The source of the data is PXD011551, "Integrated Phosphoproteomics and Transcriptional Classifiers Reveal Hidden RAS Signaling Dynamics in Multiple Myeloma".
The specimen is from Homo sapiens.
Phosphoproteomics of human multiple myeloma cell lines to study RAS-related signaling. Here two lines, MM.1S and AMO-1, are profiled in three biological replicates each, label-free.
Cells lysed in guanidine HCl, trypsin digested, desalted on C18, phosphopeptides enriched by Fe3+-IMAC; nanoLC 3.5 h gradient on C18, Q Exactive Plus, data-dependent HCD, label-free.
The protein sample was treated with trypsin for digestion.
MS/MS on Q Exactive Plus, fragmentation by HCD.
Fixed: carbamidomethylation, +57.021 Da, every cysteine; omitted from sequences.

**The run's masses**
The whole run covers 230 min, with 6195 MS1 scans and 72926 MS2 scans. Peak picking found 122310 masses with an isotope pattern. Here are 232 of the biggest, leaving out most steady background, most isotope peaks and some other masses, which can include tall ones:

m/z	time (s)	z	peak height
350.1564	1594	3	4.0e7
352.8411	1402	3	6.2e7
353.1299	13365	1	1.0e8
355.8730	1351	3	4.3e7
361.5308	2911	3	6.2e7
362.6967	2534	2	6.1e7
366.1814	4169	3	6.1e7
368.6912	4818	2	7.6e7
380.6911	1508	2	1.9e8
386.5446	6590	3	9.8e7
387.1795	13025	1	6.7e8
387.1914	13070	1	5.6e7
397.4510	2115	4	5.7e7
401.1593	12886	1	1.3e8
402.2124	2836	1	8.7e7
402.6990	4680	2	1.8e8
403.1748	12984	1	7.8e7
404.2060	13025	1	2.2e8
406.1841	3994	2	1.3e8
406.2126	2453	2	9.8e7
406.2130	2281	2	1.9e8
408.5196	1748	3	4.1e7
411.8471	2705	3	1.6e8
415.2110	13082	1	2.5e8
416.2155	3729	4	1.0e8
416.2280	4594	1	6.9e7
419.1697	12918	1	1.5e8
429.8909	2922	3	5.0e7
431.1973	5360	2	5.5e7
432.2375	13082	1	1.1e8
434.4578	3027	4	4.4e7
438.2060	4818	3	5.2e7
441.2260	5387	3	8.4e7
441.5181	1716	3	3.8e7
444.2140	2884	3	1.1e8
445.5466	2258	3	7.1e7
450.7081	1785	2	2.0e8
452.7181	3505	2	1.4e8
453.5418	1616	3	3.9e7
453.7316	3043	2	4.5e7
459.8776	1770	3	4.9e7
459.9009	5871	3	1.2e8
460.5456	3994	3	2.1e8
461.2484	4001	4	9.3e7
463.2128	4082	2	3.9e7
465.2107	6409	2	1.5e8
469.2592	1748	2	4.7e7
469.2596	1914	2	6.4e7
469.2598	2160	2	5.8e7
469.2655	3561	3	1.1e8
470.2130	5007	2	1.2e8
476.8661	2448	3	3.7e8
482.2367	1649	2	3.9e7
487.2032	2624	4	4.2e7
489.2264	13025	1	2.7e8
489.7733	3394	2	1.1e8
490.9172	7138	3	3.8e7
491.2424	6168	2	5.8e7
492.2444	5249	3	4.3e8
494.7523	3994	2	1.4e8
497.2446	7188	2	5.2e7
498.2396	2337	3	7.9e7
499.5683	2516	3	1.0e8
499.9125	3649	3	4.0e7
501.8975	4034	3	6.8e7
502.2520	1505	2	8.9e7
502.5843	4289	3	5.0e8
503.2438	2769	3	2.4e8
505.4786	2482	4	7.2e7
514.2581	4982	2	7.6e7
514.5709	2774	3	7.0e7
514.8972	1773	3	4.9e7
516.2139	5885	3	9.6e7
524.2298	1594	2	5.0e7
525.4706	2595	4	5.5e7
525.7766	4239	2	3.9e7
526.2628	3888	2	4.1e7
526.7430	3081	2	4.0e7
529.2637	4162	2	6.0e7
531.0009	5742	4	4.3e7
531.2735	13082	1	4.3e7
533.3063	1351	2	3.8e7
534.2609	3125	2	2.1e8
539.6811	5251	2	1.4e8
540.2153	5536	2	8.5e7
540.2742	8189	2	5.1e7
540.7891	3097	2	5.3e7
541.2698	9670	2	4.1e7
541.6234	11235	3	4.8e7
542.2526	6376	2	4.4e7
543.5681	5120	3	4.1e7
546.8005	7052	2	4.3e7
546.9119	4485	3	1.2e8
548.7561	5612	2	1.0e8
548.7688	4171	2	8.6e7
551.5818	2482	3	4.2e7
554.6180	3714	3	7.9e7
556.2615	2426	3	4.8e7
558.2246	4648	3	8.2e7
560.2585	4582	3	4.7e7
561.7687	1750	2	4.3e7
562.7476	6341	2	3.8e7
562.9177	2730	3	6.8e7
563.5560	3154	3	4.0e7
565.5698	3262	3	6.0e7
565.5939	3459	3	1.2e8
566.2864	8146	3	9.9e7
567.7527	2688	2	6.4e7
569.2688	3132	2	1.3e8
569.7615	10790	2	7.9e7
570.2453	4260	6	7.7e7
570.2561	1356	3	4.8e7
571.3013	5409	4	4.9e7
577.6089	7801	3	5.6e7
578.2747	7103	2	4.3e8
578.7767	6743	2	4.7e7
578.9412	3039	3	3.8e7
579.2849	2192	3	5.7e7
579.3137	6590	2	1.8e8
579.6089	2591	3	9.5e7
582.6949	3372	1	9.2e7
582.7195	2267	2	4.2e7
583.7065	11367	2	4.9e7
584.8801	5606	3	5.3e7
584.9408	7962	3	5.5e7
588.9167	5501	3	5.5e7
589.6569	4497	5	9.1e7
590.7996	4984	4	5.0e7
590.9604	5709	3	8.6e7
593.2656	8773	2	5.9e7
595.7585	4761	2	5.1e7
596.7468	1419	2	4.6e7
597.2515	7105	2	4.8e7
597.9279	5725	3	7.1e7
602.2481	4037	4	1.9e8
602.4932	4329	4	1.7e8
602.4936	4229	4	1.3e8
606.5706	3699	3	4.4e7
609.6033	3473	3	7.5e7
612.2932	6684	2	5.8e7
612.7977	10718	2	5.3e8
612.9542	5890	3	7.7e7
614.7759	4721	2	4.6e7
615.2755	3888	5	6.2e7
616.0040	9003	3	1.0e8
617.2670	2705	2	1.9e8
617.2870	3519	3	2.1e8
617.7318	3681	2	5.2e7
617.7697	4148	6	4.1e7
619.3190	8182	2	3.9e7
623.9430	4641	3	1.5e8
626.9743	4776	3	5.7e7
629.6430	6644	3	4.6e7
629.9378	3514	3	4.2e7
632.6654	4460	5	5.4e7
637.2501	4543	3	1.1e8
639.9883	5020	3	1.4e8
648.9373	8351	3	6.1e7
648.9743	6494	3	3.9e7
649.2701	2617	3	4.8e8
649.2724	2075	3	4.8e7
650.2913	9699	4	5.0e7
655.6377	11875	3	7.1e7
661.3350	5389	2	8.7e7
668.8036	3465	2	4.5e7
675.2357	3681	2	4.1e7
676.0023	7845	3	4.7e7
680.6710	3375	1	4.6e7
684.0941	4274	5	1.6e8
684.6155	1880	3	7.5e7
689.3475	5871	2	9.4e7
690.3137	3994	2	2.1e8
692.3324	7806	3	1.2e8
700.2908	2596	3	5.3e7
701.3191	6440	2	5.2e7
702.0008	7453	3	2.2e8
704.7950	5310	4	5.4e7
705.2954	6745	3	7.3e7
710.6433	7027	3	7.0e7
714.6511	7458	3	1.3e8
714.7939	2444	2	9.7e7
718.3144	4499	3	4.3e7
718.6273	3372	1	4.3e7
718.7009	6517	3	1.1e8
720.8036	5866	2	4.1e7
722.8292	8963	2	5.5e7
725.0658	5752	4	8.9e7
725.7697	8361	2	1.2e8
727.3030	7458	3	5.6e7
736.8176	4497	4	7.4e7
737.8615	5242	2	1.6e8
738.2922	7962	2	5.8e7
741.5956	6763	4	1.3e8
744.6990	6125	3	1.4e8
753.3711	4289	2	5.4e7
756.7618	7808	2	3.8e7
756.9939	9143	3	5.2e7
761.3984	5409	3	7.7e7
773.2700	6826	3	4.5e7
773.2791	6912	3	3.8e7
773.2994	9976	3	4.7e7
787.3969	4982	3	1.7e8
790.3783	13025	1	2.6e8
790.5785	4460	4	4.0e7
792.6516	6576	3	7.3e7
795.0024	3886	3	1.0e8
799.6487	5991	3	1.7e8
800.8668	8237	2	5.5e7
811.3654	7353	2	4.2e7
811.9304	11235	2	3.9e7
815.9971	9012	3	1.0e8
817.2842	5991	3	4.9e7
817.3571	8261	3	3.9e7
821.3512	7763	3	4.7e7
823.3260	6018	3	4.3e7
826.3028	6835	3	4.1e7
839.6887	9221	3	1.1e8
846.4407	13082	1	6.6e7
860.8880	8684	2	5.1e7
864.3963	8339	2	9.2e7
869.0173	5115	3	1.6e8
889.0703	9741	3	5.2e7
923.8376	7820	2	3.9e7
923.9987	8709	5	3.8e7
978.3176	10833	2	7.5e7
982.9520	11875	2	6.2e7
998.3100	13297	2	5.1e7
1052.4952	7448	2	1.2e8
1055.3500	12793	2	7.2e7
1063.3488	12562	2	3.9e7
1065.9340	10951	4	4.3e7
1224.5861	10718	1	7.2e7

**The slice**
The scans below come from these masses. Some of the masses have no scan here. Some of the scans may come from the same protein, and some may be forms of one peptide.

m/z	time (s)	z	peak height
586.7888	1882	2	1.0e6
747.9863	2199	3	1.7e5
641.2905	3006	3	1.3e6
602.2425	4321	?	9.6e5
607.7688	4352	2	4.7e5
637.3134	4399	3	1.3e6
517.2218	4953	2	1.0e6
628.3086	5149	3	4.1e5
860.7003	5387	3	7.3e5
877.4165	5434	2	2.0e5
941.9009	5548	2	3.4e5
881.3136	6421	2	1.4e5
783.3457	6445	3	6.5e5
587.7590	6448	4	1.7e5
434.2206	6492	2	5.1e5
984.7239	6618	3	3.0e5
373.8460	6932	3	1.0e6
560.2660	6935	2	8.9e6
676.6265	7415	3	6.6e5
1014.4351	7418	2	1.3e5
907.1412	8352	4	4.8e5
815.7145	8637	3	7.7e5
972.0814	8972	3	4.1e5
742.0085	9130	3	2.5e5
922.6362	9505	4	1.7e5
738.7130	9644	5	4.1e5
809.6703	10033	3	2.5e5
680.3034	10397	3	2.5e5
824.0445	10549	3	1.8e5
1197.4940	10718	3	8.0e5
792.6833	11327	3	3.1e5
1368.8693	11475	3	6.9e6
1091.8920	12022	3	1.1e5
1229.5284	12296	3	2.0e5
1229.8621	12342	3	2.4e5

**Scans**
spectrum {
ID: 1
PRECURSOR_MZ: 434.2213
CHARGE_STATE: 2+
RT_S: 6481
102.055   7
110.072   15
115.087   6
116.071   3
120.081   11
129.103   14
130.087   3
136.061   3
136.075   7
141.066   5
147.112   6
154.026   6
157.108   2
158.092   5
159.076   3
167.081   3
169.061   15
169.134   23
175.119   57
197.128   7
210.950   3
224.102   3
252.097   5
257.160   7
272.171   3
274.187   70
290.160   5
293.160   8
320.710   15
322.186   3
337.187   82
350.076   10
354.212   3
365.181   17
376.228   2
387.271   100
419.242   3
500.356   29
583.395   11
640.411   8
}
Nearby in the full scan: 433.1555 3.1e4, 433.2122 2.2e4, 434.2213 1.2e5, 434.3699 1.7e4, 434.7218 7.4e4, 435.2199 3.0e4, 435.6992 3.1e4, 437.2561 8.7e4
Best candidate: EGT(ph)LIVR (99%)
Source protein: Mitogen-activated protein kinase kinase kinase kinase 4 (MAP4K4, O95819) (or a close relative)
Ions assigned:
* 387.271 = y3
* 274.187 = y2
* 175.119 = y1
* 500.356 = y4
* 320.710 = y6-H3PO4++
* 169.061 = b2-H2O
* 583.395 = y5-H3PO4
* 350.076 = b3-H2O
* 640.411 = y6-H3PO4
* 102.055 = a1
* 257.160 = y2-NH3
* 158.092 = y1-NH3
* 159.076 = a2
* 157.108 = y1-H2O

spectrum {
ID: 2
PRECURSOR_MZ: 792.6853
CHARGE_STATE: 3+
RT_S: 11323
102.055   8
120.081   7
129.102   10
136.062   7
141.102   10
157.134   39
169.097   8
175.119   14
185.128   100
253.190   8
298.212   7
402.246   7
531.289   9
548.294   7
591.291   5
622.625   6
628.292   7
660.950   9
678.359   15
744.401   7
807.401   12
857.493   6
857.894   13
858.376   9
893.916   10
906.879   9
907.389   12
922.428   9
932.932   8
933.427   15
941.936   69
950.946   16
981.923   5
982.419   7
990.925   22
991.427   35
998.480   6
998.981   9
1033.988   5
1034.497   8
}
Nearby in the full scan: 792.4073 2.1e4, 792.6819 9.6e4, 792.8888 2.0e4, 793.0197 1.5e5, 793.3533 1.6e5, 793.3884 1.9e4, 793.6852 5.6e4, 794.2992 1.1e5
Best candidate: IALPAPRGS(ph)GTAS(ph)DDEFENLR (45%); or IALPAPRGSGT(ph)AS(ph)DDEFENLR (25%); or IALPAPRGS(ph)GT(ph)ASDDEFENLR (15%)
Localization is not certain.
Source protein: E3 ubiquitin-protein ligase HUWE1 (HUWE1, Q7Z6Z7)
Ions assigned, assuming the first:
* 185.128 = b2
* 157.134 = a2
* 991.427 = y18-H3PO4++ isotope
* 990.925 = y18-H3PO4++
* 678.359 = y5
* 175.119 = y1
* 807.401 = y6
* 141.102 = internal-PA-CO
* 531.289 = y4
* 922.428 = y7
* 906.879 = y16-H3PO4++
* 169.097 = internal-PA
* 102.055 = immonium E
* 120.081 = immonium F
* 402.246 = y3
* 298.212 = b3

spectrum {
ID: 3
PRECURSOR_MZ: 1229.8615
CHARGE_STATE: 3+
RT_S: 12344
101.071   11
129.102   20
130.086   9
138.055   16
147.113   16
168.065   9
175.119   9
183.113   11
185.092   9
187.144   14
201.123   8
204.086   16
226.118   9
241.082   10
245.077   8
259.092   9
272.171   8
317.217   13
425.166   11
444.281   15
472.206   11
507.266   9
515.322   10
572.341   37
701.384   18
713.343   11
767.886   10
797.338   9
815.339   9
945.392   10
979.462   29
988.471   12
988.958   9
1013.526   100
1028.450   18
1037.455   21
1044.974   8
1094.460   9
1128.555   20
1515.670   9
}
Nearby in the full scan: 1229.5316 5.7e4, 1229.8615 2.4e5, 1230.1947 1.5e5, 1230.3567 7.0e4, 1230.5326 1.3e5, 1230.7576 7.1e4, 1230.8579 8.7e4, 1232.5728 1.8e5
Best candidate: EVDPSTGELQSLQMPES(ph)EGPSS(ph)LDPSQEGPTGLK selected as M+1 (30%); or EVDPSTGELQSLQMPESEGPS(ph)S(ph)LDPSQEGPTGLK selected as M+1 (25%); or EVDPSTGELQSLQMPES(ph)EGPS(ph)SLDPSQEGPTGLK selected as M+1 (25%); or anything else (20%)
Localization is not certain.
Source protein: Sequestosome-1 (SQSTM1, Q13501), if the peptide is right
Ions assigned, assuming the first:
* 1013.526 = y10
* 572.341 = y6
* 1037.455 = y20-H3PO4++
* 1128.555 = y11
* 129.102 = y1-H2O
* 701.384 = y7
* 147.113 = y1
* 317.217 = y3
* 101.071 = immonium Q
* 472.206 = internal-PSTGE
* 515.322 = y5
* 815.339 = b8
* 185.092 = internal-PS
* 130.086 = y1-NH3
* 507.266 = y10++
* 797.338 = b8-H2O
* 201.123 = a2

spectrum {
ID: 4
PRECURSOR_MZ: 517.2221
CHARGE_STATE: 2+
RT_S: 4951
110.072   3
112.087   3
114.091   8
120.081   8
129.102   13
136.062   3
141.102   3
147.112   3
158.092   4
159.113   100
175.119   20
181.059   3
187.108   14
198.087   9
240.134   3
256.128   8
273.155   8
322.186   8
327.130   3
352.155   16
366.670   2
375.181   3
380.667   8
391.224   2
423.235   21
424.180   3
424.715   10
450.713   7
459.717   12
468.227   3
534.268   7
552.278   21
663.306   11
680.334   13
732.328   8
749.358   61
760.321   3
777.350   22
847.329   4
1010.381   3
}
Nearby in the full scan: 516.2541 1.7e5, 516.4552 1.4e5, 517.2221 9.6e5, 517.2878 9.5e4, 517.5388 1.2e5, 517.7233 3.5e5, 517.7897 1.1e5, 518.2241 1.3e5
Best candidate: SVS(ph)QETFR (99%)
Source protein: E3 ubiquitin-protein ligase Hakai (CBLL1, Q75N03)
Ions assigned:
* 159.113 = a2
* 749.358 = y6-H3PO4
* 423.235 = y3
* 552.278 = y4
* 175.119 = y1
* 187.108 = b2
* 680.334 = y5
* 663.306 = y5-NH3
* 424.715 = y7-H3PO4++
* 256.128 = b3-H3PO4
* 120.081 = immonium F
* 322.186 = y2
* 534.268 = y4-H2O
* 158.092 = y1-NH3
* 847.329 = y6
* 375.181 = y6-H3PO4++
* 112.087 = immonium R-NH3
* 468.227 = precursor-H3PO4++

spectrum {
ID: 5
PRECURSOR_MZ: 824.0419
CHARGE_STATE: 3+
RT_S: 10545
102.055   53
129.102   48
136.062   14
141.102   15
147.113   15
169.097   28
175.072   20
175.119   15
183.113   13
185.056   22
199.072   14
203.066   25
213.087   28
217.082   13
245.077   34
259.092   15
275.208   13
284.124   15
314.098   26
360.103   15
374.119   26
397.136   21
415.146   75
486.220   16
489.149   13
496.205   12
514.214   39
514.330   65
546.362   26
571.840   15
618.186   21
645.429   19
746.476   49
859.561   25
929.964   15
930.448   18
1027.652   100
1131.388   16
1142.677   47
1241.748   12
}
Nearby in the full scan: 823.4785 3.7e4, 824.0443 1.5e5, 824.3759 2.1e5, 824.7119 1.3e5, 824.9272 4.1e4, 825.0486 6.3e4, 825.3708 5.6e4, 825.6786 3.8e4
Best candidate: DSET(ph)VDEDEEVDPALTVGTIKK (75%); or DS(ph)ETVDEDEEVDPALTVGTIKK (20%)
Localization is not certain.
Source protein: Protein RRP5 homolog (PDCD11, Q14690)
Ions assigned, assuming the first:
* 1027.652 = y10
* 415.146 = b4-H3PO4
* 514.330 = y10++
* 102.055 = immonium E
* 746.476 = y7
* 129.102 = y1-H2O
* 1142.677 = y11
* 514.214 = b5-H3PO4
* 245.077 = internal-DE
* 213.087 = internal-DP
* 169.097 = internal-PA
* 546.362 = y5
* 314.098 = b3-H2O
* 374.119 = internal-EDE
* 859.561 = y8
* 203.066 = b2
* 185.056 = b2-H2O
* 175.072 = a2
* 645.429 = y6
* 1131.388 = b10-H3PO4
* 141.102 = internal-PA-CO
* 284.124 = internal-DPA
* 360.103 = internal-DED
* 929.964 = y17++
* 259.092 = internal-EE
* 147.113 = y1
* 571.840 = y11++
* 199.072 = internal-SE-H2O
* 489.149 = internal-DEDE
* 275.208 = y2
* 217.082 = internal-SE
* 1241.748 = y12

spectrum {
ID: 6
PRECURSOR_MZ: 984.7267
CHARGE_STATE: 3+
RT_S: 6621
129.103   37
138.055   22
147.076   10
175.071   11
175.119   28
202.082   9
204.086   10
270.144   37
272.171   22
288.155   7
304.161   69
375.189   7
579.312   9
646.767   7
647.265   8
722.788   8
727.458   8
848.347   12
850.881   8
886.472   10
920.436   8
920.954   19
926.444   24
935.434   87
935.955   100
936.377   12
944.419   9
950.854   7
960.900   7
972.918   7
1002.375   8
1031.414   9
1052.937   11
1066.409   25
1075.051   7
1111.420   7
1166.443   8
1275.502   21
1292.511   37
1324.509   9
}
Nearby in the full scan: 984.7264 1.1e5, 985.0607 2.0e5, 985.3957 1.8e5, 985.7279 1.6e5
Best candidate: SSLSNNECGSLDKTS(ph)PEMSNSNNDER (65%); or SSLSNNECGS(ph)LDKTSPEMSNSNNDER (15%); or SSLSNNECGSLDKT(ph)SPEMSNSNNDER (5%)
Localization is not certain.
Source protein: Telomere-associated protein RIF1 (RIF1, Q5UIP0)
Ions assigned, assuming the first:
* 304.161 = y2
* 1292.511 = y11
* 270.144 = b3-H2O
* 175.119 = y1
* 1066.409 = y9
* 1275.502 = y11-NH3
* 848.347 = y7
* 175.071 = b2
* 147.076 = a2
* 1324.509 = y23-NH3++
* 1166.443 = y20-H2O++
* 647.265 = y5
* 288.155 = b3
* 646.767 = y11++
* 375.189 = b4

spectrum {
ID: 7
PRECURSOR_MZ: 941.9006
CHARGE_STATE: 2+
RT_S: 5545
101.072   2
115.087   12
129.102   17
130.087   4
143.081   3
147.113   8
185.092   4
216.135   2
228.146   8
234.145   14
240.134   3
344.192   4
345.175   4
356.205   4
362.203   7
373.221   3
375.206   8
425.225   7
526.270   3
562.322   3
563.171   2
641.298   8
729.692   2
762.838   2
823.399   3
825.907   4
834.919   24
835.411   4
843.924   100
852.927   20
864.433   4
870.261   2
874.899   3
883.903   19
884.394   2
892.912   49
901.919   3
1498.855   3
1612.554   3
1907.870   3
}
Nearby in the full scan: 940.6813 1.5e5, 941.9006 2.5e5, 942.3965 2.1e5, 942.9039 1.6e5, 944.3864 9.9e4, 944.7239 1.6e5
Best candidate: RAQS(ph)TDS(ph)LGTSGSLQSK (70%); or RAQST(ph)DS(ph)LGTSGSLQSK (20%); or RAQS(ph)TDSLGTS(ph)GSLQSK (5%)
Localization is not certain.
Source protein: Rab GTPase-binding effector protein 1 (RABEP1, Q15276)
Ions assigned, assuming the first:
* 892.912 = precursor-H3PO4++
* 129.102 = y1-H2O
* 234.145 = y2
* 147.113 = y1
* 641.298 = b6-H3PO4
* 228.146 = b2
* 362.203 = y3
* 425.225 = b4-H3PO4
* 356.205 = b3
* 344.192 = y3-H2O
* 130.087 = y1-NH3
* 345.175 = y3-NH3
* 526.270 = b5-H3PO4
* 562.322 = y5
* 216.135 = y2-H2O
* 101.072 = immonium Q

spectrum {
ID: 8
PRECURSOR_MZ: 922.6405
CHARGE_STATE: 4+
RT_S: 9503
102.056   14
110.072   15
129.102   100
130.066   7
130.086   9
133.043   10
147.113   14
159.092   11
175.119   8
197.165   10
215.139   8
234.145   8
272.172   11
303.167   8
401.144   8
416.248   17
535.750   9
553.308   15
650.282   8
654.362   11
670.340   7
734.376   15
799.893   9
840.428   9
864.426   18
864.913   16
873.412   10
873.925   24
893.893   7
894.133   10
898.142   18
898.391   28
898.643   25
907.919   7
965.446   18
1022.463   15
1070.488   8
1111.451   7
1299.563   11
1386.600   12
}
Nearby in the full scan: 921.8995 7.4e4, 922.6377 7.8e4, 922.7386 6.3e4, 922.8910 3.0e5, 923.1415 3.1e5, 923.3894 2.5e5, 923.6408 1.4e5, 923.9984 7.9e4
Best candidate: KIALESEGRPEEQMESDNCSGGDDDWTHLS(ph)SK (95%)
Source protein: Sequestosome-1 (SQSTM1, Q13501)
Ions assigned:
* 129.102 = y1-H2O
* 898.391 = precursor-H3PO4++++ isotope
* 898.643 = precursor-H3PO4++++ 2nd isotope
* 898.142 = precursor-H3PO4++++
* 864.426 = b15++
* 965.446 = b17++
* 416.248 = y4-H3PO4
* 1022.463 = b18++
* 110.072 = immonium H
* 734.376 = b13++
* 553.308 = y5-H3PO4
* 147.113 = y1
* 102.056 = immonium E
* 1386.600 = y13-H3PO4
* 1299.563 = y12-H3PO4
* 654.362 = y6-H3PO4
* 159.092 = immonium W
* 133.043 = immonium C(cam)
* 130.086 = y1-NH3
* 799.893 = b14++
* 535.750 = y9-H3PO4++
* 840.428 = y7-H3PO4
* 650.282 = y12-H3PO4++
* 234.145 = y2
* 401.144 = y3
* 303.167 = y3-H3PO4
* 1070.488 = y9-H3PO4
* 907.919 = b16++
* 670.340 = b12++

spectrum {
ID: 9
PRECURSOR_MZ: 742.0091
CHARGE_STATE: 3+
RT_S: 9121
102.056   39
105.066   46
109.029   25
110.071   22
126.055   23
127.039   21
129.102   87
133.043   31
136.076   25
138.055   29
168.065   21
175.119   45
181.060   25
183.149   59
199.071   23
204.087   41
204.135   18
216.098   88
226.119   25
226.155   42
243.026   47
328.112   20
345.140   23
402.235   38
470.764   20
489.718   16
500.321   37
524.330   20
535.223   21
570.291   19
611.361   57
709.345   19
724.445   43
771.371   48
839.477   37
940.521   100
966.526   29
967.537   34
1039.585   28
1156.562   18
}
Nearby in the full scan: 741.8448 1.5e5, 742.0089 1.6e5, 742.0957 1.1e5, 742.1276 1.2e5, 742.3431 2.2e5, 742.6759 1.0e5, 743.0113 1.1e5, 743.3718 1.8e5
Best candidate: KPTDGAS(ph)SSNCVTDISHLVR (35%); or KPTDGASSS(ph)NCVTDISHLVR (30%); or KPTDGASS(ph)SNCVTDISHLVR (25%); or anything else (10%)
Localization is not certain.
Source protein: Nuclear autoantigenic sperm protein (NASP, P49321)
Ions assigned, assuming the first:
* 940.521 = y8
* 611.361 = y5
* 105.066 = b2-NH3++
* 175.119 = y1
* 724.445 = y6
* 226.155 = b2
* 839.477 = y7
* 133.043 = immonium C(cam)
* 1039.585 = y9
* 345.140 = internal-TDGA
* 110.071 = immonium H
* 470.764 = y8++
* 524.330 = y4
* 570.291 = b6
* 709.345 = precursor-H3PO4+++

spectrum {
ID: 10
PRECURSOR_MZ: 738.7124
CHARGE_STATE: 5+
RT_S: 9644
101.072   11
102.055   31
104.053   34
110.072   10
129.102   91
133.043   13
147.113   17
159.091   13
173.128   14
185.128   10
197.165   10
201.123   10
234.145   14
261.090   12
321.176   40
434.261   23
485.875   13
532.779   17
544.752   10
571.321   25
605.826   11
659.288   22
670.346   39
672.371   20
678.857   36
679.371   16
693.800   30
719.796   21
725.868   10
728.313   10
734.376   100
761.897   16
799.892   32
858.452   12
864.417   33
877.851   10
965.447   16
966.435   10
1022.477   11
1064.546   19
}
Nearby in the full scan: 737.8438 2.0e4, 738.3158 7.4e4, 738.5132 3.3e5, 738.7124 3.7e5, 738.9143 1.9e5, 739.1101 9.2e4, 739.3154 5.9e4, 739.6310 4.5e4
Best candidate: KIALESEGRPEEQMESDNCS(ph)GGDDDWTHLSSK selected as M+2 (95%)
Source protein: Sequestosome-1 (SQSTM1, Q13501)
Ions assigned:
* 734.376 = b13++
* 129.102 = y1-H2O
* 321.176 = y3
* 670.346 = b12++
* 104.053 = immonium M
* 864.417 = b15++
* 799.892 = b14++
* 102.055 = immonium E
* 693.800 = y13-H3PO4++
* 571.321 = y5
* 434.261 = y4
* 659.288 = y12++
* 672.371 = y6
* 147.113 = y1
* 965.447 = b17++
* 234.145 = y2
* 173.128 = internal-LS-CO
* 159.091 = immonium W
* 133.043 = immonium C(cam)
* 858.452 = y7
* 261.090 = internal-ME
* 1022.477 = b18++
* 605.826 = b11++
* 101.072 = immonium Q
* 110.072 = immonium H
* 544.752 = y9++
* 201.123 = internal-LS
* 725.868 = b13-NH3++
* 185.128 = internal-IA

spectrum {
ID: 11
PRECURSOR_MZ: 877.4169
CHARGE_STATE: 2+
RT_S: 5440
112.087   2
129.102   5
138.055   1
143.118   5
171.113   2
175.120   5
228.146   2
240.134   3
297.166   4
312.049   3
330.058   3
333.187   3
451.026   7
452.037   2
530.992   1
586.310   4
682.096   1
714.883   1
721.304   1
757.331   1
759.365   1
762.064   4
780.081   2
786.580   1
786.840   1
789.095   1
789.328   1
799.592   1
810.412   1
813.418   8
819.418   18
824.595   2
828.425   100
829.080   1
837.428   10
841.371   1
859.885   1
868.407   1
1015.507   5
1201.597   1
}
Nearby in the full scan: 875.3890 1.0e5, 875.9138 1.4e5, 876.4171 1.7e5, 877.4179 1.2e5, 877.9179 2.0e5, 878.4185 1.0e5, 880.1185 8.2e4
Best candidate: RAS(ph)SASVPAVGASAEGTR (60%); or RASS(ph)ASVPAVGASAEGTR (25%); or RASSAS(ph)VPAVGASAEGTR (5%)
Localization is not certain.
Source protein: Pantothenate kinase 2, mitochondrial (PANK2, Q9BZ23)
Ions assigned, assuming the first:
* 828.425 = precursor-H3PO4++
* 175.120 = y1
* 143.118 = internal-AV-CO
* 1015.507 = y11
* 297.166 = b3-H3PO4
* 333.187 = y3
* 228.146 = b2
* 112.087 = immonium R-NH3
* 171.113 = internal-AV
* 868.407 = precursor-H2O++
* 721.304 = b7-H2O
* 1201.597 = y13

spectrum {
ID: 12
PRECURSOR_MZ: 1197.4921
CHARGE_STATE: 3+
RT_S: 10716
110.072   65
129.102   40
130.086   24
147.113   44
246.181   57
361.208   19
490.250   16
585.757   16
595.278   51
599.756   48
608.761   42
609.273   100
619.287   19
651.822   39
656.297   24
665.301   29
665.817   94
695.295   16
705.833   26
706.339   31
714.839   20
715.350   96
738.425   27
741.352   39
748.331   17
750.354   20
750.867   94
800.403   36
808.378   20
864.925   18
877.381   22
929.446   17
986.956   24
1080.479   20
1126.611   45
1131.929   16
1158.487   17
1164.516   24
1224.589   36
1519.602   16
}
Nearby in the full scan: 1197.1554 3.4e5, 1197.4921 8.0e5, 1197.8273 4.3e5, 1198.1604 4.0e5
Best candidate: no reliable match

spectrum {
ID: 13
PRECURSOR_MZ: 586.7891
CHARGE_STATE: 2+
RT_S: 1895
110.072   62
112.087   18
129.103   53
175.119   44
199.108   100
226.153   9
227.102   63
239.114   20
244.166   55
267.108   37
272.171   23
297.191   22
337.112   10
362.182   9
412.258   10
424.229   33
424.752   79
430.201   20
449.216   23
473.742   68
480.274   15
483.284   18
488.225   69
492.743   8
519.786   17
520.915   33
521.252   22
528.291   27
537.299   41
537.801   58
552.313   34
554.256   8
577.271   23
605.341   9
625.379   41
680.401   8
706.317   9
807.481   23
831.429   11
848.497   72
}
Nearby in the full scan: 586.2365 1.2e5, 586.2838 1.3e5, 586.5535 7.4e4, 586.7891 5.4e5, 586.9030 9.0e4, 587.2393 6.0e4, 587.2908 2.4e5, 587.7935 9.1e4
Best candidate: PEPAKS(ph)APAPK (99%)
Source protein: Histone H2B type 1-K (H2BC12, O60814) (or a close relative)
Ions assigned:
* 199.108 = a2
* 424.752 = y9-H3PO4++
* 848.497 = y9-H3PO4
* 473.742 = y9++
* 227.102 = b2
* 537.801 = precursor-H3PO4++
* 244.166 = y2
* 129.103 = y1-H2O
* 552.313 = y6-H3PO4
* 297.191 = y3-H2O
* 483.284 = y5
* 831.429 = b9-H3PO4
* 412.258 = y4
* 226.153 = y2-H2O
* 680.401 = y7-H3PO4

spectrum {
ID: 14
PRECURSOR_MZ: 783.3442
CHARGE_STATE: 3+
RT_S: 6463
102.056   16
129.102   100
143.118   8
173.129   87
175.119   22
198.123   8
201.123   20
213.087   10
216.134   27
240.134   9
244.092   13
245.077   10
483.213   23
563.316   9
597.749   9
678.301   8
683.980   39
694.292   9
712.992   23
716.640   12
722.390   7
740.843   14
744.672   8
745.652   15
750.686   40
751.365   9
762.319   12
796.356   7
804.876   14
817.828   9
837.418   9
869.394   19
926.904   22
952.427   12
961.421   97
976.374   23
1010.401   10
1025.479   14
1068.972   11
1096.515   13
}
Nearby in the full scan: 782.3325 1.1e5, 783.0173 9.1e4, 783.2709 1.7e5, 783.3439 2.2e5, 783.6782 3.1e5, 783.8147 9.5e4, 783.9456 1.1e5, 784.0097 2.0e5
Best candidate: LSKS(ph)DEQLSSLDRDSGQCSR (99%)
Source protein: Rap guanine nucleotide exchange factor 1 (RAPGEF1, Q13905)
Ions assigned:
* 961.421 = y17-H3PO4++
* 173.129 = a2
* 750.686 = precursor-H3PO4+++
* 216.134 = internal-SK
* 483.213 = y8++
* 926.904 = y16++
* 175.119 = y1
* 201.123 = b2
* 869.394 = y15++
* 102.056 = immonium E
* 745.652 = y19+++
* 804.876 = y14++
* 740.843 = y13++
* 716.640 = y18+++
* 1068.972 = y19-H3PO4++
* 245.077 = internal-DE
* 1010.401 = y17++
* 694.292 = y6
* 198.123 = internal-SK-H2O
* 796.356 = y14-NH3++

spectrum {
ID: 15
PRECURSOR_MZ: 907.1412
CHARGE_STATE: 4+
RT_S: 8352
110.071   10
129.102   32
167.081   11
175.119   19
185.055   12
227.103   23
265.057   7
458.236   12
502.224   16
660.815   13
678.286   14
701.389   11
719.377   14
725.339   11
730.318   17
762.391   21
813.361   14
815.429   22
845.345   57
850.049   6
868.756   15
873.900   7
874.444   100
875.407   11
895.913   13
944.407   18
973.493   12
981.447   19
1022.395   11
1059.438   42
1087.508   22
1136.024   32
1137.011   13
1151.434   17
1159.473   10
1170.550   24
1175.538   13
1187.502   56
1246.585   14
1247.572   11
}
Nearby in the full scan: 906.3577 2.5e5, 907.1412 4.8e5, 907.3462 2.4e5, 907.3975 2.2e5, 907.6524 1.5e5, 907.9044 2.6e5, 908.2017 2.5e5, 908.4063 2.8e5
Best candidate: REESPMDVDQPS(ph)PSAQDTQSIASDGTPQGEKEK selected as M+1 (80%); or anything else (20%)
Source protein: E3 ubiquitin-protein ligase HUWE1 (HUWE1, Q7Z6Z7), if the peptide is right
Ions assigned:
* 845.345 = b7
* 1187.502 = b10
* 1059.438 = b9
* 129.102 = y1-H2O
* 1170.550 = y23-H3PO4++
* 815.429 = y7
* 1087.508 = y21++
* 944.407 = b8
* 730.318 = b6
* 502.224 = b4
* 1246.585 = y12
* 813.361 = y23+++
* 1175.538 = y11
* 895.913 = y17++
* 973.493 = y9
* 725.339 = y21+++
* 265.057 = internal-PS(ph)

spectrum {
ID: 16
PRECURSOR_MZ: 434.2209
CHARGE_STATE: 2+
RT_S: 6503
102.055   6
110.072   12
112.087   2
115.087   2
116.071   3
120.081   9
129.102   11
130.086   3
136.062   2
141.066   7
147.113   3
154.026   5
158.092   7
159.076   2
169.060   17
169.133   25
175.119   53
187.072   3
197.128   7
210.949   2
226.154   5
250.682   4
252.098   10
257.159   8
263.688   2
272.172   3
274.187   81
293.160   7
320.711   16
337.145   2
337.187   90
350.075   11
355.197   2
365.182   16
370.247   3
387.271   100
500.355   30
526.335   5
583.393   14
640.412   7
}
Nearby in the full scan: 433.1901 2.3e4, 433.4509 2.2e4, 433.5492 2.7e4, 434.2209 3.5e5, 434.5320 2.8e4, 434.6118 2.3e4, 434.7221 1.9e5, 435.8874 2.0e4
The same precursor as scan 1 and at about the same time. The peaks in common include that scan's y1, y2, y3 and y4.
Best candidate: EGT(ph)LIVR (99%)
Source protein: Mitogen-activated protein kinase kinase kinase kinase 4 (MAP4K4, O95819) (or a close relative)
Ions assigned:
* 387.271 = y3
* 274.187 = y2
* 175.119 = y1
* 500.355 = y4
* 169.060 = b2-H2O
* 320.711 = y6-H3PO4++
* 583.393 = y5-H3PO4
* 350.075 = b3-H2O
* 257.159 = y2-NH3
* 640.412 = y6-H3PO4
* 158.092 = y1-NH3
* 102.055 = a1
* 250.682 = y4++
* 187.072 = b2
* 370.247 = y3-NH3
* 112.087 = immonium R-NH3
* 159.076 = a2

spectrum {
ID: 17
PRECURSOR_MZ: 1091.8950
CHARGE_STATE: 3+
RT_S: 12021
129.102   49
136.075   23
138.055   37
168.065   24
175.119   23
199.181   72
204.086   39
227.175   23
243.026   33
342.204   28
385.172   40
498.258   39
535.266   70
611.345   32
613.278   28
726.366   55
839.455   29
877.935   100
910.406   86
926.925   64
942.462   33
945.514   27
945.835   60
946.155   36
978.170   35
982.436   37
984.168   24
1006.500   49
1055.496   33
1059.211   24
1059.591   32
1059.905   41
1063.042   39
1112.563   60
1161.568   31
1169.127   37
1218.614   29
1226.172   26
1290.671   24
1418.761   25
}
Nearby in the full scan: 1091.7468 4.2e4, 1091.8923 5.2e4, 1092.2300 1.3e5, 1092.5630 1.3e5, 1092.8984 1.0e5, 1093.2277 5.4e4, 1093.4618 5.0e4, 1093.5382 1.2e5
Best candidate: LLDPSAEIIVLKEPPTIRPNS(ph)PYDLCSR (80%); or LLDPSAEIIVLKEPPT(ph)IRPNSPYDLCSR (5%)
Localization is not certain.
Source protein: Ubiquitin carboxyl-terminal hydrolase 28 (USP28, Q96RU2)
Ions assigned, assuming the first:
* 877.935 = y15-H3PO4++
* 910.406 = y7
* 199.181 = a2
* 535.266 = y4
* 926.925 = y15++
* 726.366 = b7
* 1006.500 = y17-H3PO4++
* 385.172 = internal-PSAE
* 1063.042 = y18-H3PO4++
* 498.258 = internal-PSAEI
* 982.436 = y16-H2O++
* 1169.127 = y20-H3PO4++
* 942.462 = y16-H3PO4++
* 1055.496 = y17++
* 1161.568 = y19++
* 839.455 = b8
* 342.204 = b3
* 136.075 = immonium Y
* 227.175 = b2
* 175.119 = y1

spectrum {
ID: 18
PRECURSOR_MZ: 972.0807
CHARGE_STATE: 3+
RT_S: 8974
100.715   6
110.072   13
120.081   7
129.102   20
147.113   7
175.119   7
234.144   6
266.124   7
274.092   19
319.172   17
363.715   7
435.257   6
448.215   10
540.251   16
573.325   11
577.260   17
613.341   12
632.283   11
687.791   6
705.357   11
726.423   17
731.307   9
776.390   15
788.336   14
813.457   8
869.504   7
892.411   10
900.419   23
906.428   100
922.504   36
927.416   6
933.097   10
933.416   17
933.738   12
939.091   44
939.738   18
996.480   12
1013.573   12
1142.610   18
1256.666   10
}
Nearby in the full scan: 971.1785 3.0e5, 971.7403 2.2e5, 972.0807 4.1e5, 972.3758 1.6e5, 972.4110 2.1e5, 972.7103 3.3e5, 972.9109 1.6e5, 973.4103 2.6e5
Best candidate: RASQGLLSSIENS(ph)ES(ph)DSSEAKEEGSR selected as M+1 (75%); or anything else (25%)
Source protein: Telomere-associated protein RIF1 (RIF1, Q5UIP0), if the peptide is right
Ions assigned:
* 939.091 = precursor-H3PO4+++
* 1142.610 = b11
* 319.172 = y3
* 577.260 = y5
* 726.423 = b7
* 540.251 = y10++
* 776.390 = y7
* 613.341 = b6
* 1013.573 = b10
* 632.283 = y12-H3PO4++
* 705.357 = y6
* 448.215 = y4
* 1256.666 = b12
* 813.457 = b8
* 175.119 = y1
* 363.715 = b7++

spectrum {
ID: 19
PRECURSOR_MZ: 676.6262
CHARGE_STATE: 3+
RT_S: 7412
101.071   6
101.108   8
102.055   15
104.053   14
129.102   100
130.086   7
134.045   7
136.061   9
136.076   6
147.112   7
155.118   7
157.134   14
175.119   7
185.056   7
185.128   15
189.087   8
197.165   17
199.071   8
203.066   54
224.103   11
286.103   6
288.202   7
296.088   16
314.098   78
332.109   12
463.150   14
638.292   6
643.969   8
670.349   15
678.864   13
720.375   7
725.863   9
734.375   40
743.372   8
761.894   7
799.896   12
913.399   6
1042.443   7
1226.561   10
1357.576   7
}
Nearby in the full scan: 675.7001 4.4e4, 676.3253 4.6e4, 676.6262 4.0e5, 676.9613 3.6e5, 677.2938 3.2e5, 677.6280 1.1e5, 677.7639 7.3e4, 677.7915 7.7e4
Compared with scan 8, the neutral mass is about 1659.68 Da lighter. The peaks in common include that scan's b12++, b13++ and b14++.
Best candidate: KIALESEGRPEEQMES(ph)D (90%)
Source protein: Sequestosome-1 (SQSTM1, Q13501)
Ions assigned:
* 203.066 = y2-H3PO4
* 734.375 = b13++
* 670.349 = b12++
* 102.055 = immonium E
* 463.150 = y4-H3PO4
* 104.053 = immonium M
* 799.896 = b14++
* 332.109 = y3-H3PO4
* 725.863 = b13-NH3++
* 643.969 = precursor-H3PO4+++
* 101.108 = a1
* 134.045 = y1
* 101.071 = immonium Q

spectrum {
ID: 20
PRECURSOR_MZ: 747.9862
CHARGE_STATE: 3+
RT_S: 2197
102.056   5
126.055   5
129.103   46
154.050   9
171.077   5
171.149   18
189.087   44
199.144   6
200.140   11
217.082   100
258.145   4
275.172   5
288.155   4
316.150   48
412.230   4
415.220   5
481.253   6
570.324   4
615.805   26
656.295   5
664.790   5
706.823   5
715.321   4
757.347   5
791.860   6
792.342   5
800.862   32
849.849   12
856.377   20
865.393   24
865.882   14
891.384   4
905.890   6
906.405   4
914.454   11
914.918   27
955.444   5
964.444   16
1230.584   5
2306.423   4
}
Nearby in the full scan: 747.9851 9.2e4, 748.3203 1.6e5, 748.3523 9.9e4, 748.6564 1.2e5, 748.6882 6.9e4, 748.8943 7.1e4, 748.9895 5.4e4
Best candidate: SEVVESTTESQDKENS(ph)HQK (80%); or SEVVESTTES(ph)QDKENSHQK (15%)
Localization is not certain.
Source protein: Telomere-associated protein RIF1 (RIF1, Q5UIP0)
Ions assigned, assuming the first:
* 217.082 = b2
* 316.150 = b3
* 129.103 = y1-H2O
* 189.087 = a2
* 800.862 = y14-H3PO4++
* 914.918 = y16-H3PO4++
* 865.393 = y15-H3PO4++
* 171.149 = internal-VV-CO
* 849.849 = y14++
* 199.144 = internal-VV
* 481.253 = y4-H3PO4
* 415.220 = b4
* 102.056 = immonium E
* 706.823 = y12-H3PO4++
* 656.295 = y11-H3PO4++
* 275.172 = y2
* 757.347 = y13-H3PO4++
* 258.145 = y2-NH3
* 412.230 = y3
* 288.155 = a3

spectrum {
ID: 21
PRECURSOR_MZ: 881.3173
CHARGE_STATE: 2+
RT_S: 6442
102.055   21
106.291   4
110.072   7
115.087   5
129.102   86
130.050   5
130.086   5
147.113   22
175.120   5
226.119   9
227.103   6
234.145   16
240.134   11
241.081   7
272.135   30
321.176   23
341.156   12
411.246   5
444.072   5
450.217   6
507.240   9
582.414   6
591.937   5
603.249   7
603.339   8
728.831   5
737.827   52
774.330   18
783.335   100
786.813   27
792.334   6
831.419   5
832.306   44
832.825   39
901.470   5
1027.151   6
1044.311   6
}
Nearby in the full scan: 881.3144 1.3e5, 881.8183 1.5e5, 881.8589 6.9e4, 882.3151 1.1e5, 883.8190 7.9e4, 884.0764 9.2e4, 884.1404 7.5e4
Best candidate: RDS(ph)FDNCS(ph)LGESSK (99%)
Source protein: Telomere-associated protein RIF1 (RIF1, Q5UIP0)
Ions assigned:
* 129.102 = y1-H2O
* 272.135 = b2
* 321.176 = y3
* 147.113 = y1
* 102.055 = immonium E
* 234.145 = y2
* 341.156 = b3-H3PO4
* 507.240 = y5
* 603.249 = b5-H3PO4
* 450.217 = y4
* 1044.311 = b8-H3PO4
* 130.086 = y1-NH3

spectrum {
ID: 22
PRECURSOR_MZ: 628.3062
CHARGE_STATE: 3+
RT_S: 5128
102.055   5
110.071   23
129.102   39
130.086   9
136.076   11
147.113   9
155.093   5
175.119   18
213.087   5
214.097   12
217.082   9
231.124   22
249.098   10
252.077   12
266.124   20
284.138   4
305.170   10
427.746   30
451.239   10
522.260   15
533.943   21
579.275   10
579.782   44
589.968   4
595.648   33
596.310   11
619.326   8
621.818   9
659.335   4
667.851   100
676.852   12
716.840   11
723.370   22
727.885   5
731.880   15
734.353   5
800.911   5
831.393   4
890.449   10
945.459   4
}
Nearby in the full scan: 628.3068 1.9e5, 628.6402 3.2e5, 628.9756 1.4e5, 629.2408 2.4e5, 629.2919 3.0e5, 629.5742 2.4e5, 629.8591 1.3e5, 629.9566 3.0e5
Best candidate: GKHQPWQS(ph)PERPLSR (90%)
Source protein: Zinc phosphodiesterase ELAC protein 2 (ELAC2, Q9BQ52)
Ions assigned:
* 667.851 = y11-H3PO4++
* 595.648 = precursor-H3PO4+++
* 427.746 = y7++
* 110.071 = immonium H
* 266.124 = internal-HQ
* 175.119 = y1
* 731.880 = y12-H3PO4++
* 716.840 = y11++
* 579.275 = b10-H3PO4++
* 451.239 = b4
* 305.170 = b3-H2O
* 619.326 = y10-H3PO4++
* 102.055 = immonium E
* 284.138 = internal-PW

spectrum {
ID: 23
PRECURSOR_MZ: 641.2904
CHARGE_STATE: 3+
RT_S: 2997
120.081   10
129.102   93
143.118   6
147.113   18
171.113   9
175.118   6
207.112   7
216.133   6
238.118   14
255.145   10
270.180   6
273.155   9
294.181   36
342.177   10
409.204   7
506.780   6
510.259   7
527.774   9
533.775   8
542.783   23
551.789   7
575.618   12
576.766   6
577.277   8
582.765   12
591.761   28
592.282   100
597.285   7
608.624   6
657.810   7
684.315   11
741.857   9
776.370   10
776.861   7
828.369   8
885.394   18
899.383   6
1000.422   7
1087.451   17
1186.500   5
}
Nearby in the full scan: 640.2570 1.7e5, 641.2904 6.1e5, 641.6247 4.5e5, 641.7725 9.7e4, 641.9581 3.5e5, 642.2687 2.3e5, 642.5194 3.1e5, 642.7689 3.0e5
Best candidate: GSKS(ph)PAKVSDGGSSSTDFK (98%)
Source protein: E3 ubiquitin-protein ligase HUWE1 (HUWE1, Q7Z6Z7)
Ions assigned:
* 129.102 = y1-H2O
* 294.181 = y2
* 147.113 = y1
* 885.394 = y9
* 1087.451 = y11
* 684.315 = y6
* 342.177 = b4-H3PO4
* 255.145 = b3-H2O
* 120.081 = immonium F
* 776.370 = y16-H3PO4++
* 741.857 = y15++
* 273.155 = b3
* 828.369 = y8
* 510.259 = y4
* 409.204 = y3
* 657.810 = y13++
* 597.285 = y5
* 1000.422 = y10
* 608.624 = precursor-H3PO4+++

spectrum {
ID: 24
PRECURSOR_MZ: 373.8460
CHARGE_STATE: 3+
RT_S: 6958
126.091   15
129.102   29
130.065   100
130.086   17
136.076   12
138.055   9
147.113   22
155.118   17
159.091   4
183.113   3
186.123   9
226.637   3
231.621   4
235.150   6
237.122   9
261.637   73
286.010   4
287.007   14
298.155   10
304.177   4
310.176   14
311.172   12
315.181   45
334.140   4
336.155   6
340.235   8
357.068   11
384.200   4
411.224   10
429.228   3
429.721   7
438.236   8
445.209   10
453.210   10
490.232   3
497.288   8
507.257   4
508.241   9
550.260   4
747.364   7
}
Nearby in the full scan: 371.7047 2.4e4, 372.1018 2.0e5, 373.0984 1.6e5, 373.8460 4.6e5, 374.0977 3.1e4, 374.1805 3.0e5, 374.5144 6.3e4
Best candidate: KWS(ph)LNTYK (99%)
Source protein: Arfaptin-1 (ARFIP1, P53367)
Ions assigned:
* 315.181 = b2
* 129.102 = y1-H2O
* 147.113 = y1
* 130.086 = y1-NH3
* 310.176 = y2
* 311.172 = y5-NH3++
* 136.076 = immonium Y
* 298.155 = b2-NH3
* 411.224 = y3
* 508.241 = y4-NH3
* 497.288 = b4-H3PO4
* 159.091 = immonium W
* 384.200 = b3-H3PO4
* 507.257 = y4-H2O

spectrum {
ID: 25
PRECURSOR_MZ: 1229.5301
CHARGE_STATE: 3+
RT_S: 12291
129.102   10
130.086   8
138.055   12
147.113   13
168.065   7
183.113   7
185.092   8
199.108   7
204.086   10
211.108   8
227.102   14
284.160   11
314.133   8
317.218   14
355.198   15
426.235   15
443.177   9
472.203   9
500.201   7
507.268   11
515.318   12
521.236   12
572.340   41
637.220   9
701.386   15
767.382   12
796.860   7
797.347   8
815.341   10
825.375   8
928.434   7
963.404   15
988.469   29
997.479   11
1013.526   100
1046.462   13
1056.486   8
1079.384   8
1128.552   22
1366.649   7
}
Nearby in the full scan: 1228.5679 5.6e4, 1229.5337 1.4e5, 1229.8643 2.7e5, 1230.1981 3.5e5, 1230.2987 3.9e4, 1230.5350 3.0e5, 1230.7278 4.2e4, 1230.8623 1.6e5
Best candidate: EVDPSTGELQS(ph)LQMPESEGPSS(ph)LDPSQEGPTGLK (45%); or EVDPSTGELQS(ph)LQMPESEGPS(ph)SLDPSQEGPTGLK (40%); or anything else (15%)
Localization is not certain.
Source protein: Sequestosome-1 (SQSTM1, Q13501)
Ions assigned, assuming the first:
* 1013.526 = y10
* 572.340 = y6
* 1128.552 = y11
* 701.386 = y7
* 317.218 = y3
* 227.102 = internal-PE
* 147.113 = y1
* 1046.462 = y20++
* 515.318 = y5
* 997.479 = y20-H3PO4++
* 507.268 = y10++
* 815.341 = b8
* 129.102 = y1-H2O
* 443.177 = internal-PESE
* 472.203 = internal-PSTGE
* 314.133 = internal-PES
* 130.086 = y1-NH3
* 825.375 = y16++
* 185.092 = internal-PS
* 1056.486 = b10
* 211.108 = b2-H2O
* 928.434 = b9
* 796.860 = y15++
* 1366.649 = b13-H3PO4
* 500.201 = internal-PESEG
* 199.108 = internal-PT

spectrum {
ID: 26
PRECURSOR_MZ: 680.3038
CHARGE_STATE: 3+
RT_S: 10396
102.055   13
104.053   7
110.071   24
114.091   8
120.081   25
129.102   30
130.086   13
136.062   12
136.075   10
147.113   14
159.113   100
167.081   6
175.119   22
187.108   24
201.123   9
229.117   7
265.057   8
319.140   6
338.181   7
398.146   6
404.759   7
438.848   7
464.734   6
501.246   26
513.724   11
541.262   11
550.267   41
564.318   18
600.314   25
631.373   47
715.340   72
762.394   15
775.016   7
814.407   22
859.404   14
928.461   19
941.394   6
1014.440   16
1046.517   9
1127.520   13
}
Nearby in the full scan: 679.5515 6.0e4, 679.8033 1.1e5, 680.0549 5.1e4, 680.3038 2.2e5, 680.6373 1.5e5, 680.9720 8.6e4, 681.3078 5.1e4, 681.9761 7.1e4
Best candidate: KAGLS(ph)EEDDSLVDVYYR (50%); or KAGLSEEDDS(ph)LVDVYYR (40%)
Localization is not certain.
Source protein: Protein RRP5 homolog (PDCD11, Q14690)
Ions assigned, assuming the first:
* 715.340 = y5
* 501.246 = y3
* 600.314 = y4
* 120.081 = b3-H2O++
* 814.407 = y6
* 175.119 = y1
* 1014.440 = b10-H3PO4
* 1127.520 = b11-H3PO4
* 102.055 = immonium E
* 136.075 = immonium Y
* 338.181 = y2

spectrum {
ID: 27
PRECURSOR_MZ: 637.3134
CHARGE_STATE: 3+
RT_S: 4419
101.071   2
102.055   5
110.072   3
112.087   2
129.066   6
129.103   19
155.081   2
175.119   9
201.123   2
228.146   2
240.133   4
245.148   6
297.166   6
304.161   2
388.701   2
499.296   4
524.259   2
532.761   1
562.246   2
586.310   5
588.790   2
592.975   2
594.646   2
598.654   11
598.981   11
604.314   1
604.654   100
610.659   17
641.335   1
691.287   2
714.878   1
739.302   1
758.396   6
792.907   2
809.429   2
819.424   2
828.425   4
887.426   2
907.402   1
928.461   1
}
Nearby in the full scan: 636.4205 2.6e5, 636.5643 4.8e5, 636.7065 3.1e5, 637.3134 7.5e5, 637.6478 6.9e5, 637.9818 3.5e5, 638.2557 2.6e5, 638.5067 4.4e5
Best candidate: RAS(ph)SASVPAVGASAEGTRR (95%)
Source protein: Pantothenate kinase 2, mitochondrial (PANK2, Q9BZ23)
Ions assigned:
* 604.654 = precursor-H3PO4+++
* 175.119 = y1
* 129.066 = internal-GA
* 245.148 = y4++
* 297.166 = b3-H3PO4
* 758.396 = y16++
* 102.055 = immonium E
* 586.310 = y12++
* 828.425 = y18-H3PO4++
* 887.426 = y9-NH3
* 792.907 = y17-H3PO4++
* 101.071 = internal-GA-CO
* 809.429 = b9-H3PO4
* 112.087 = immonium R-NH3
* 819.424 = b18-H3PO4++
* 228.146 = b2
* 388.701 = y7++
* 641.335 = b7-H3PO4
* 714.878 = y15++
* 739.302 = b7
* 907.402 = b9

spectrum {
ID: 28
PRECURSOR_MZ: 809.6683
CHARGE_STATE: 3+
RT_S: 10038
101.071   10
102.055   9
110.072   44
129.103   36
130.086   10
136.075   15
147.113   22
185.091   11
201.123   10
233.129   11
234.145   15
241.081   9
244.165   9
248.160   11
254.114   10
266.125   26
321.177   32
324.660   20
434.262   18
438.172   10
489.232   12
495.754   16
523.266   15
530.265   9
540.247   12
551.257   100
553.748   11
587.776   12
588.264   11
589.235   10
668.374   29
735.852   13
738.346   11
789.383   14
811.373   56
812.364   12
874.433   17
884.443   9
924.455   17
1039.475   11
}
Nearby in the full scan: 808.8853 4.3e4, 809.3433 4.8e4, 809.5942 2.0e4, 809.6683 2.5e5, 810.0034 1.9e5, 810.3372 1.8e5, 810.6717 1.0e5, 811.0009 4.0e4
Best candidate: HQDGLPYIDDS(ph)PSSS(ph)PHLSSK (65%); or HQDGLPYIDDS(ph)PSS(ph)SPHLSSK (15%); or HQDGLPYIDDS(ph)PS(ph)SSPHLSSK (10%)
Localization is not certain.
Source protein: Breakpoint cluster region protein (BCR, P11274)
Ions assigned, assuming the first:
* 551.257 = b5
* 811.373 = b7
* 110.072 = immonium H
* 129.103 = y1-H2O
* 321.177 = y3
* 668.374 = y6
* 266.125 = b2
* 147.113 = y1
* 324.660 = b6++
* 434.262 = y4
* 924.455 = b8
* 234.145 = y2
* 523.266 = a5
* 136.075 = immonium Y
* 489.232 = internal-PYID
* 185.091 = internal-PS
* 553.748 = y10++
* 588.264 = y11-H3PO4++
* 201.123 = internal-LS
* 130.086 = y1-NH3
* 101.071 = immonium Q
* 438.172 = b4

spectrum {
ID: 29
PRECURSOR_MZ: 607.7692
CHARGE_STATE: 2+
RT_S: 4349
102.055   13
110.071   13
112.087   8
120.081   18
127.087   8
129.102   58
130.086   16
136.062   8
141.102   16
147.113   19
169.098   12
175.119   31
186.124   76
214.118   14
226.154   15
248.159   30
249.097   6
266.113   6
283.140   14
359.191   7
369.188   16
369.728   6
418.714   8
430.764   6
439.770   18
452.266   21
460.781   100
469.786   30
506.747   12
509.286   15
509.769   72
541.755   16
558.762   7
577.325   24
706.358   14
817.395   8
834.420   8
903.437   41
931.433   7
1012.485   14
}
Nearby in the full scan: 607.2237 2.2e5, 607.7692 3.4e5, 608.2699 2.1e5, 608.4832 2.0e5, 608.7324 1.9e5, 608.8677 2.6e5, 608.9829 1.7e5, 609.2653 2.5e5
Best candidate: NVS(ph)QESLETK (99%)
Source protein: Telomere-associated protein RIF1 (RIF1, Q5UIP0)
Ions assigned:
* 186.124 = a2
* 129.102 = y1-H2O
* 903.437 = y8-H3PO4
* 248.159 = y2
* 577.325 = y5
* 147.113 = y1
* 130.086 = y1-NH3
* 706.358 = y6
* 283.140 = b3-H3PO4
* 214.118 = b2
* 102.055 = immonium E
* 817.395 = y7-NH3
* 834.420 = y7
* 359.191 = y3-H2O

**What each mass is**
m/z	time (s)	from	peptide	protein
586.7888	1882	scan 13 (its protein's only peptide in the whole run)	PEPAKS(ph)APAPK	H2BC12 (or a close relative) (rests on one peptide)
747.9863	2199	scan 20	SEVVESTTESQDKENS(ph)HQK (site uncertain)	RIF1
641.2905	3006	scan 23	GSKS(ph)PAKVSDGGSSSTDFK	HUWE1
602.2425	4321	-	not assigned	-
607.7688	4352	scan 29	NVS(ph)QESLETK	RIF1
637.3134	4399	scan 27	RAS(ph)SASVPAVGASAEGTRR	PANK2
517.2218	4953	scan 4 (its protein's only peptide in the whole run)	SVS(ph)QETFR	CBLL1 (rests on one peptide)
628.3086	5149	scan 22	GKHQPWQS(ph)PERPLSR	ELAC2
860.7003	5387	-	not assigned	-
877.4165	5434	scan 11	RAS(ph)SASVPAVGASAEGTR (site uncertain)	PANK2
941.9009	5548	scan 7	RAQS(ph)TDS(ph)LGTSGSLQSK (site uncertain)	RABEP1
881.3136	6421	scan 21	RDS(ph)FDNCS(ph)LGESSK	RIF1
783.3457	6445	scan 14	LSKS(ph)DEQLSSLDRDSGQCSR	RAPGEF1
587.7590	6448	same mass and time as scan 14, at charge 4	LSKS(ph)DEQLSSLDRDSGQCSR	RAPGEF1
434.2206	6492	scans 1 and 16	EGT(ph)LIVR	MAP4K4 (or a close relative)
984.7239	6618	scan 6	SSLSNNECGSLDKTS(ph)PEMSNSNNDER (site uncertain)	RIF1
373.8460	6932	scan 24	KWS(ph)LNTYK	ARFIP1
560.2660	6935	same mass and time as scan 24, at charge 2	KWS(ph)LNTYK	ARFIP1
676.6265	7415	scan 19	KIALESEGRPEEQMES(ph)D	SQSTM1
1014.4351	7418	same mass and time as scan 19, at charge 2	KIALESEGRPEEQMES(ph)D	SQSTM1
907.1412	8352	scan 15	REESPMDVDQPS(ph)PSAQDTQSIASDGTPQGEKEK selected as M+1 (uncertain)	HUWE1, if the peptide is right
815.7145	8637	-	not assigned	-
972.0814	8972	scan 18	RASQGLLSSIENS(ph)ES(ph)DSSEAKEEGSR selected as M+1 (uncertain)	RIF1, if the peptide is right
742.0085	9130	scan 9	KPTDGAS(ph)SSNCVTDISHLVR (site uncertain)	NASP
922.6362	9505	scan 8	KIALESEGRPEEQMESDNCSGGDDDWTHLS(ph)SK	SQSTM1
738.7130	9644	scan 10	KIALESEGRPEEQMESDNCS(ph)GGDDDWTHLSSK selected as M+2	SQSTM1
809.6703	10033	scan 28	HQDGLPYIDDS(ph)PSSS(ph)PHLSSK (site uncertain)	BCR
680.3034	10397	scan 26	KAGLS(ph)EEDDSLVDVYYR (site uncertain)	PDCD11
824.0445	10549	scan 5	DSET(ph)VDEDEEVDPALTVGTIKK (site uncertain)	PDCD11
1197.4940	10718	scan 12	not assigned	-
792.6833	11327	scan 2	IALPAPRGS(ph)GTAS(ph)DDEFENLR (site uncertain)	HUWE1
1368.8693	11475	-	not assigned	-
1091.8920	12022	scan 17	LLDPSAEIIVLKEPPTIRPNS(ph)PYDLCSR (site uncertain)	USP28
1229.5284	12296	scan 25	EVDPSTGELQS(ph)LQMPESEGPSS(ph)LDPSQEGPTGLK (site uncertain)	SQSTM1
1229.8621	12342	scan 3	EVDPSTGELQSLQMPES(ph)EGPSS(ph)LDPSQEGPTGLK selected as M+1 (only a guess)	SQSTM1, if the peptide is right

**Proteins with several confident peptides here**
- Scans 2 and 23: 2 peptides of E3 ubiquitin-protein ligase HUWE1 (HUWE1, Q7Z6Z7). These scans cover residues 1895-1915 and 3552-3570 of its 4374 residues. Scan 15 may belong here too.
- Scans 5 and 26: 2 peptides of Protein RRP5 homolog (PDCD11, Q14690). These scans cover residues 1009-1030 and 1489-1505 of its 1871 residues.
- Scans 6, 20, 21 and 29: 4 peptides of Telomere-associated protein RIF1 (RIF1, Q5UIP0). These scans cover residues 1148-1173, 1422-1440, 1686-1699 and 1871-1880 of its 2472 residues. Scan 18 may belong here too.
- Scans 8, 10, 19 and 25: 3 peptides of Sequestosome-1 (SQSTM1, Q13501). These scans cover residues 313-378 of its 440 residues. Scan 3 may belong here too.
- Scans 11 and 27: 2 peptides of Pantothenate kinase 2, mitochondrial (PANK2, Q9BZ23). These scans cover residues 166-184 of its 570 residues.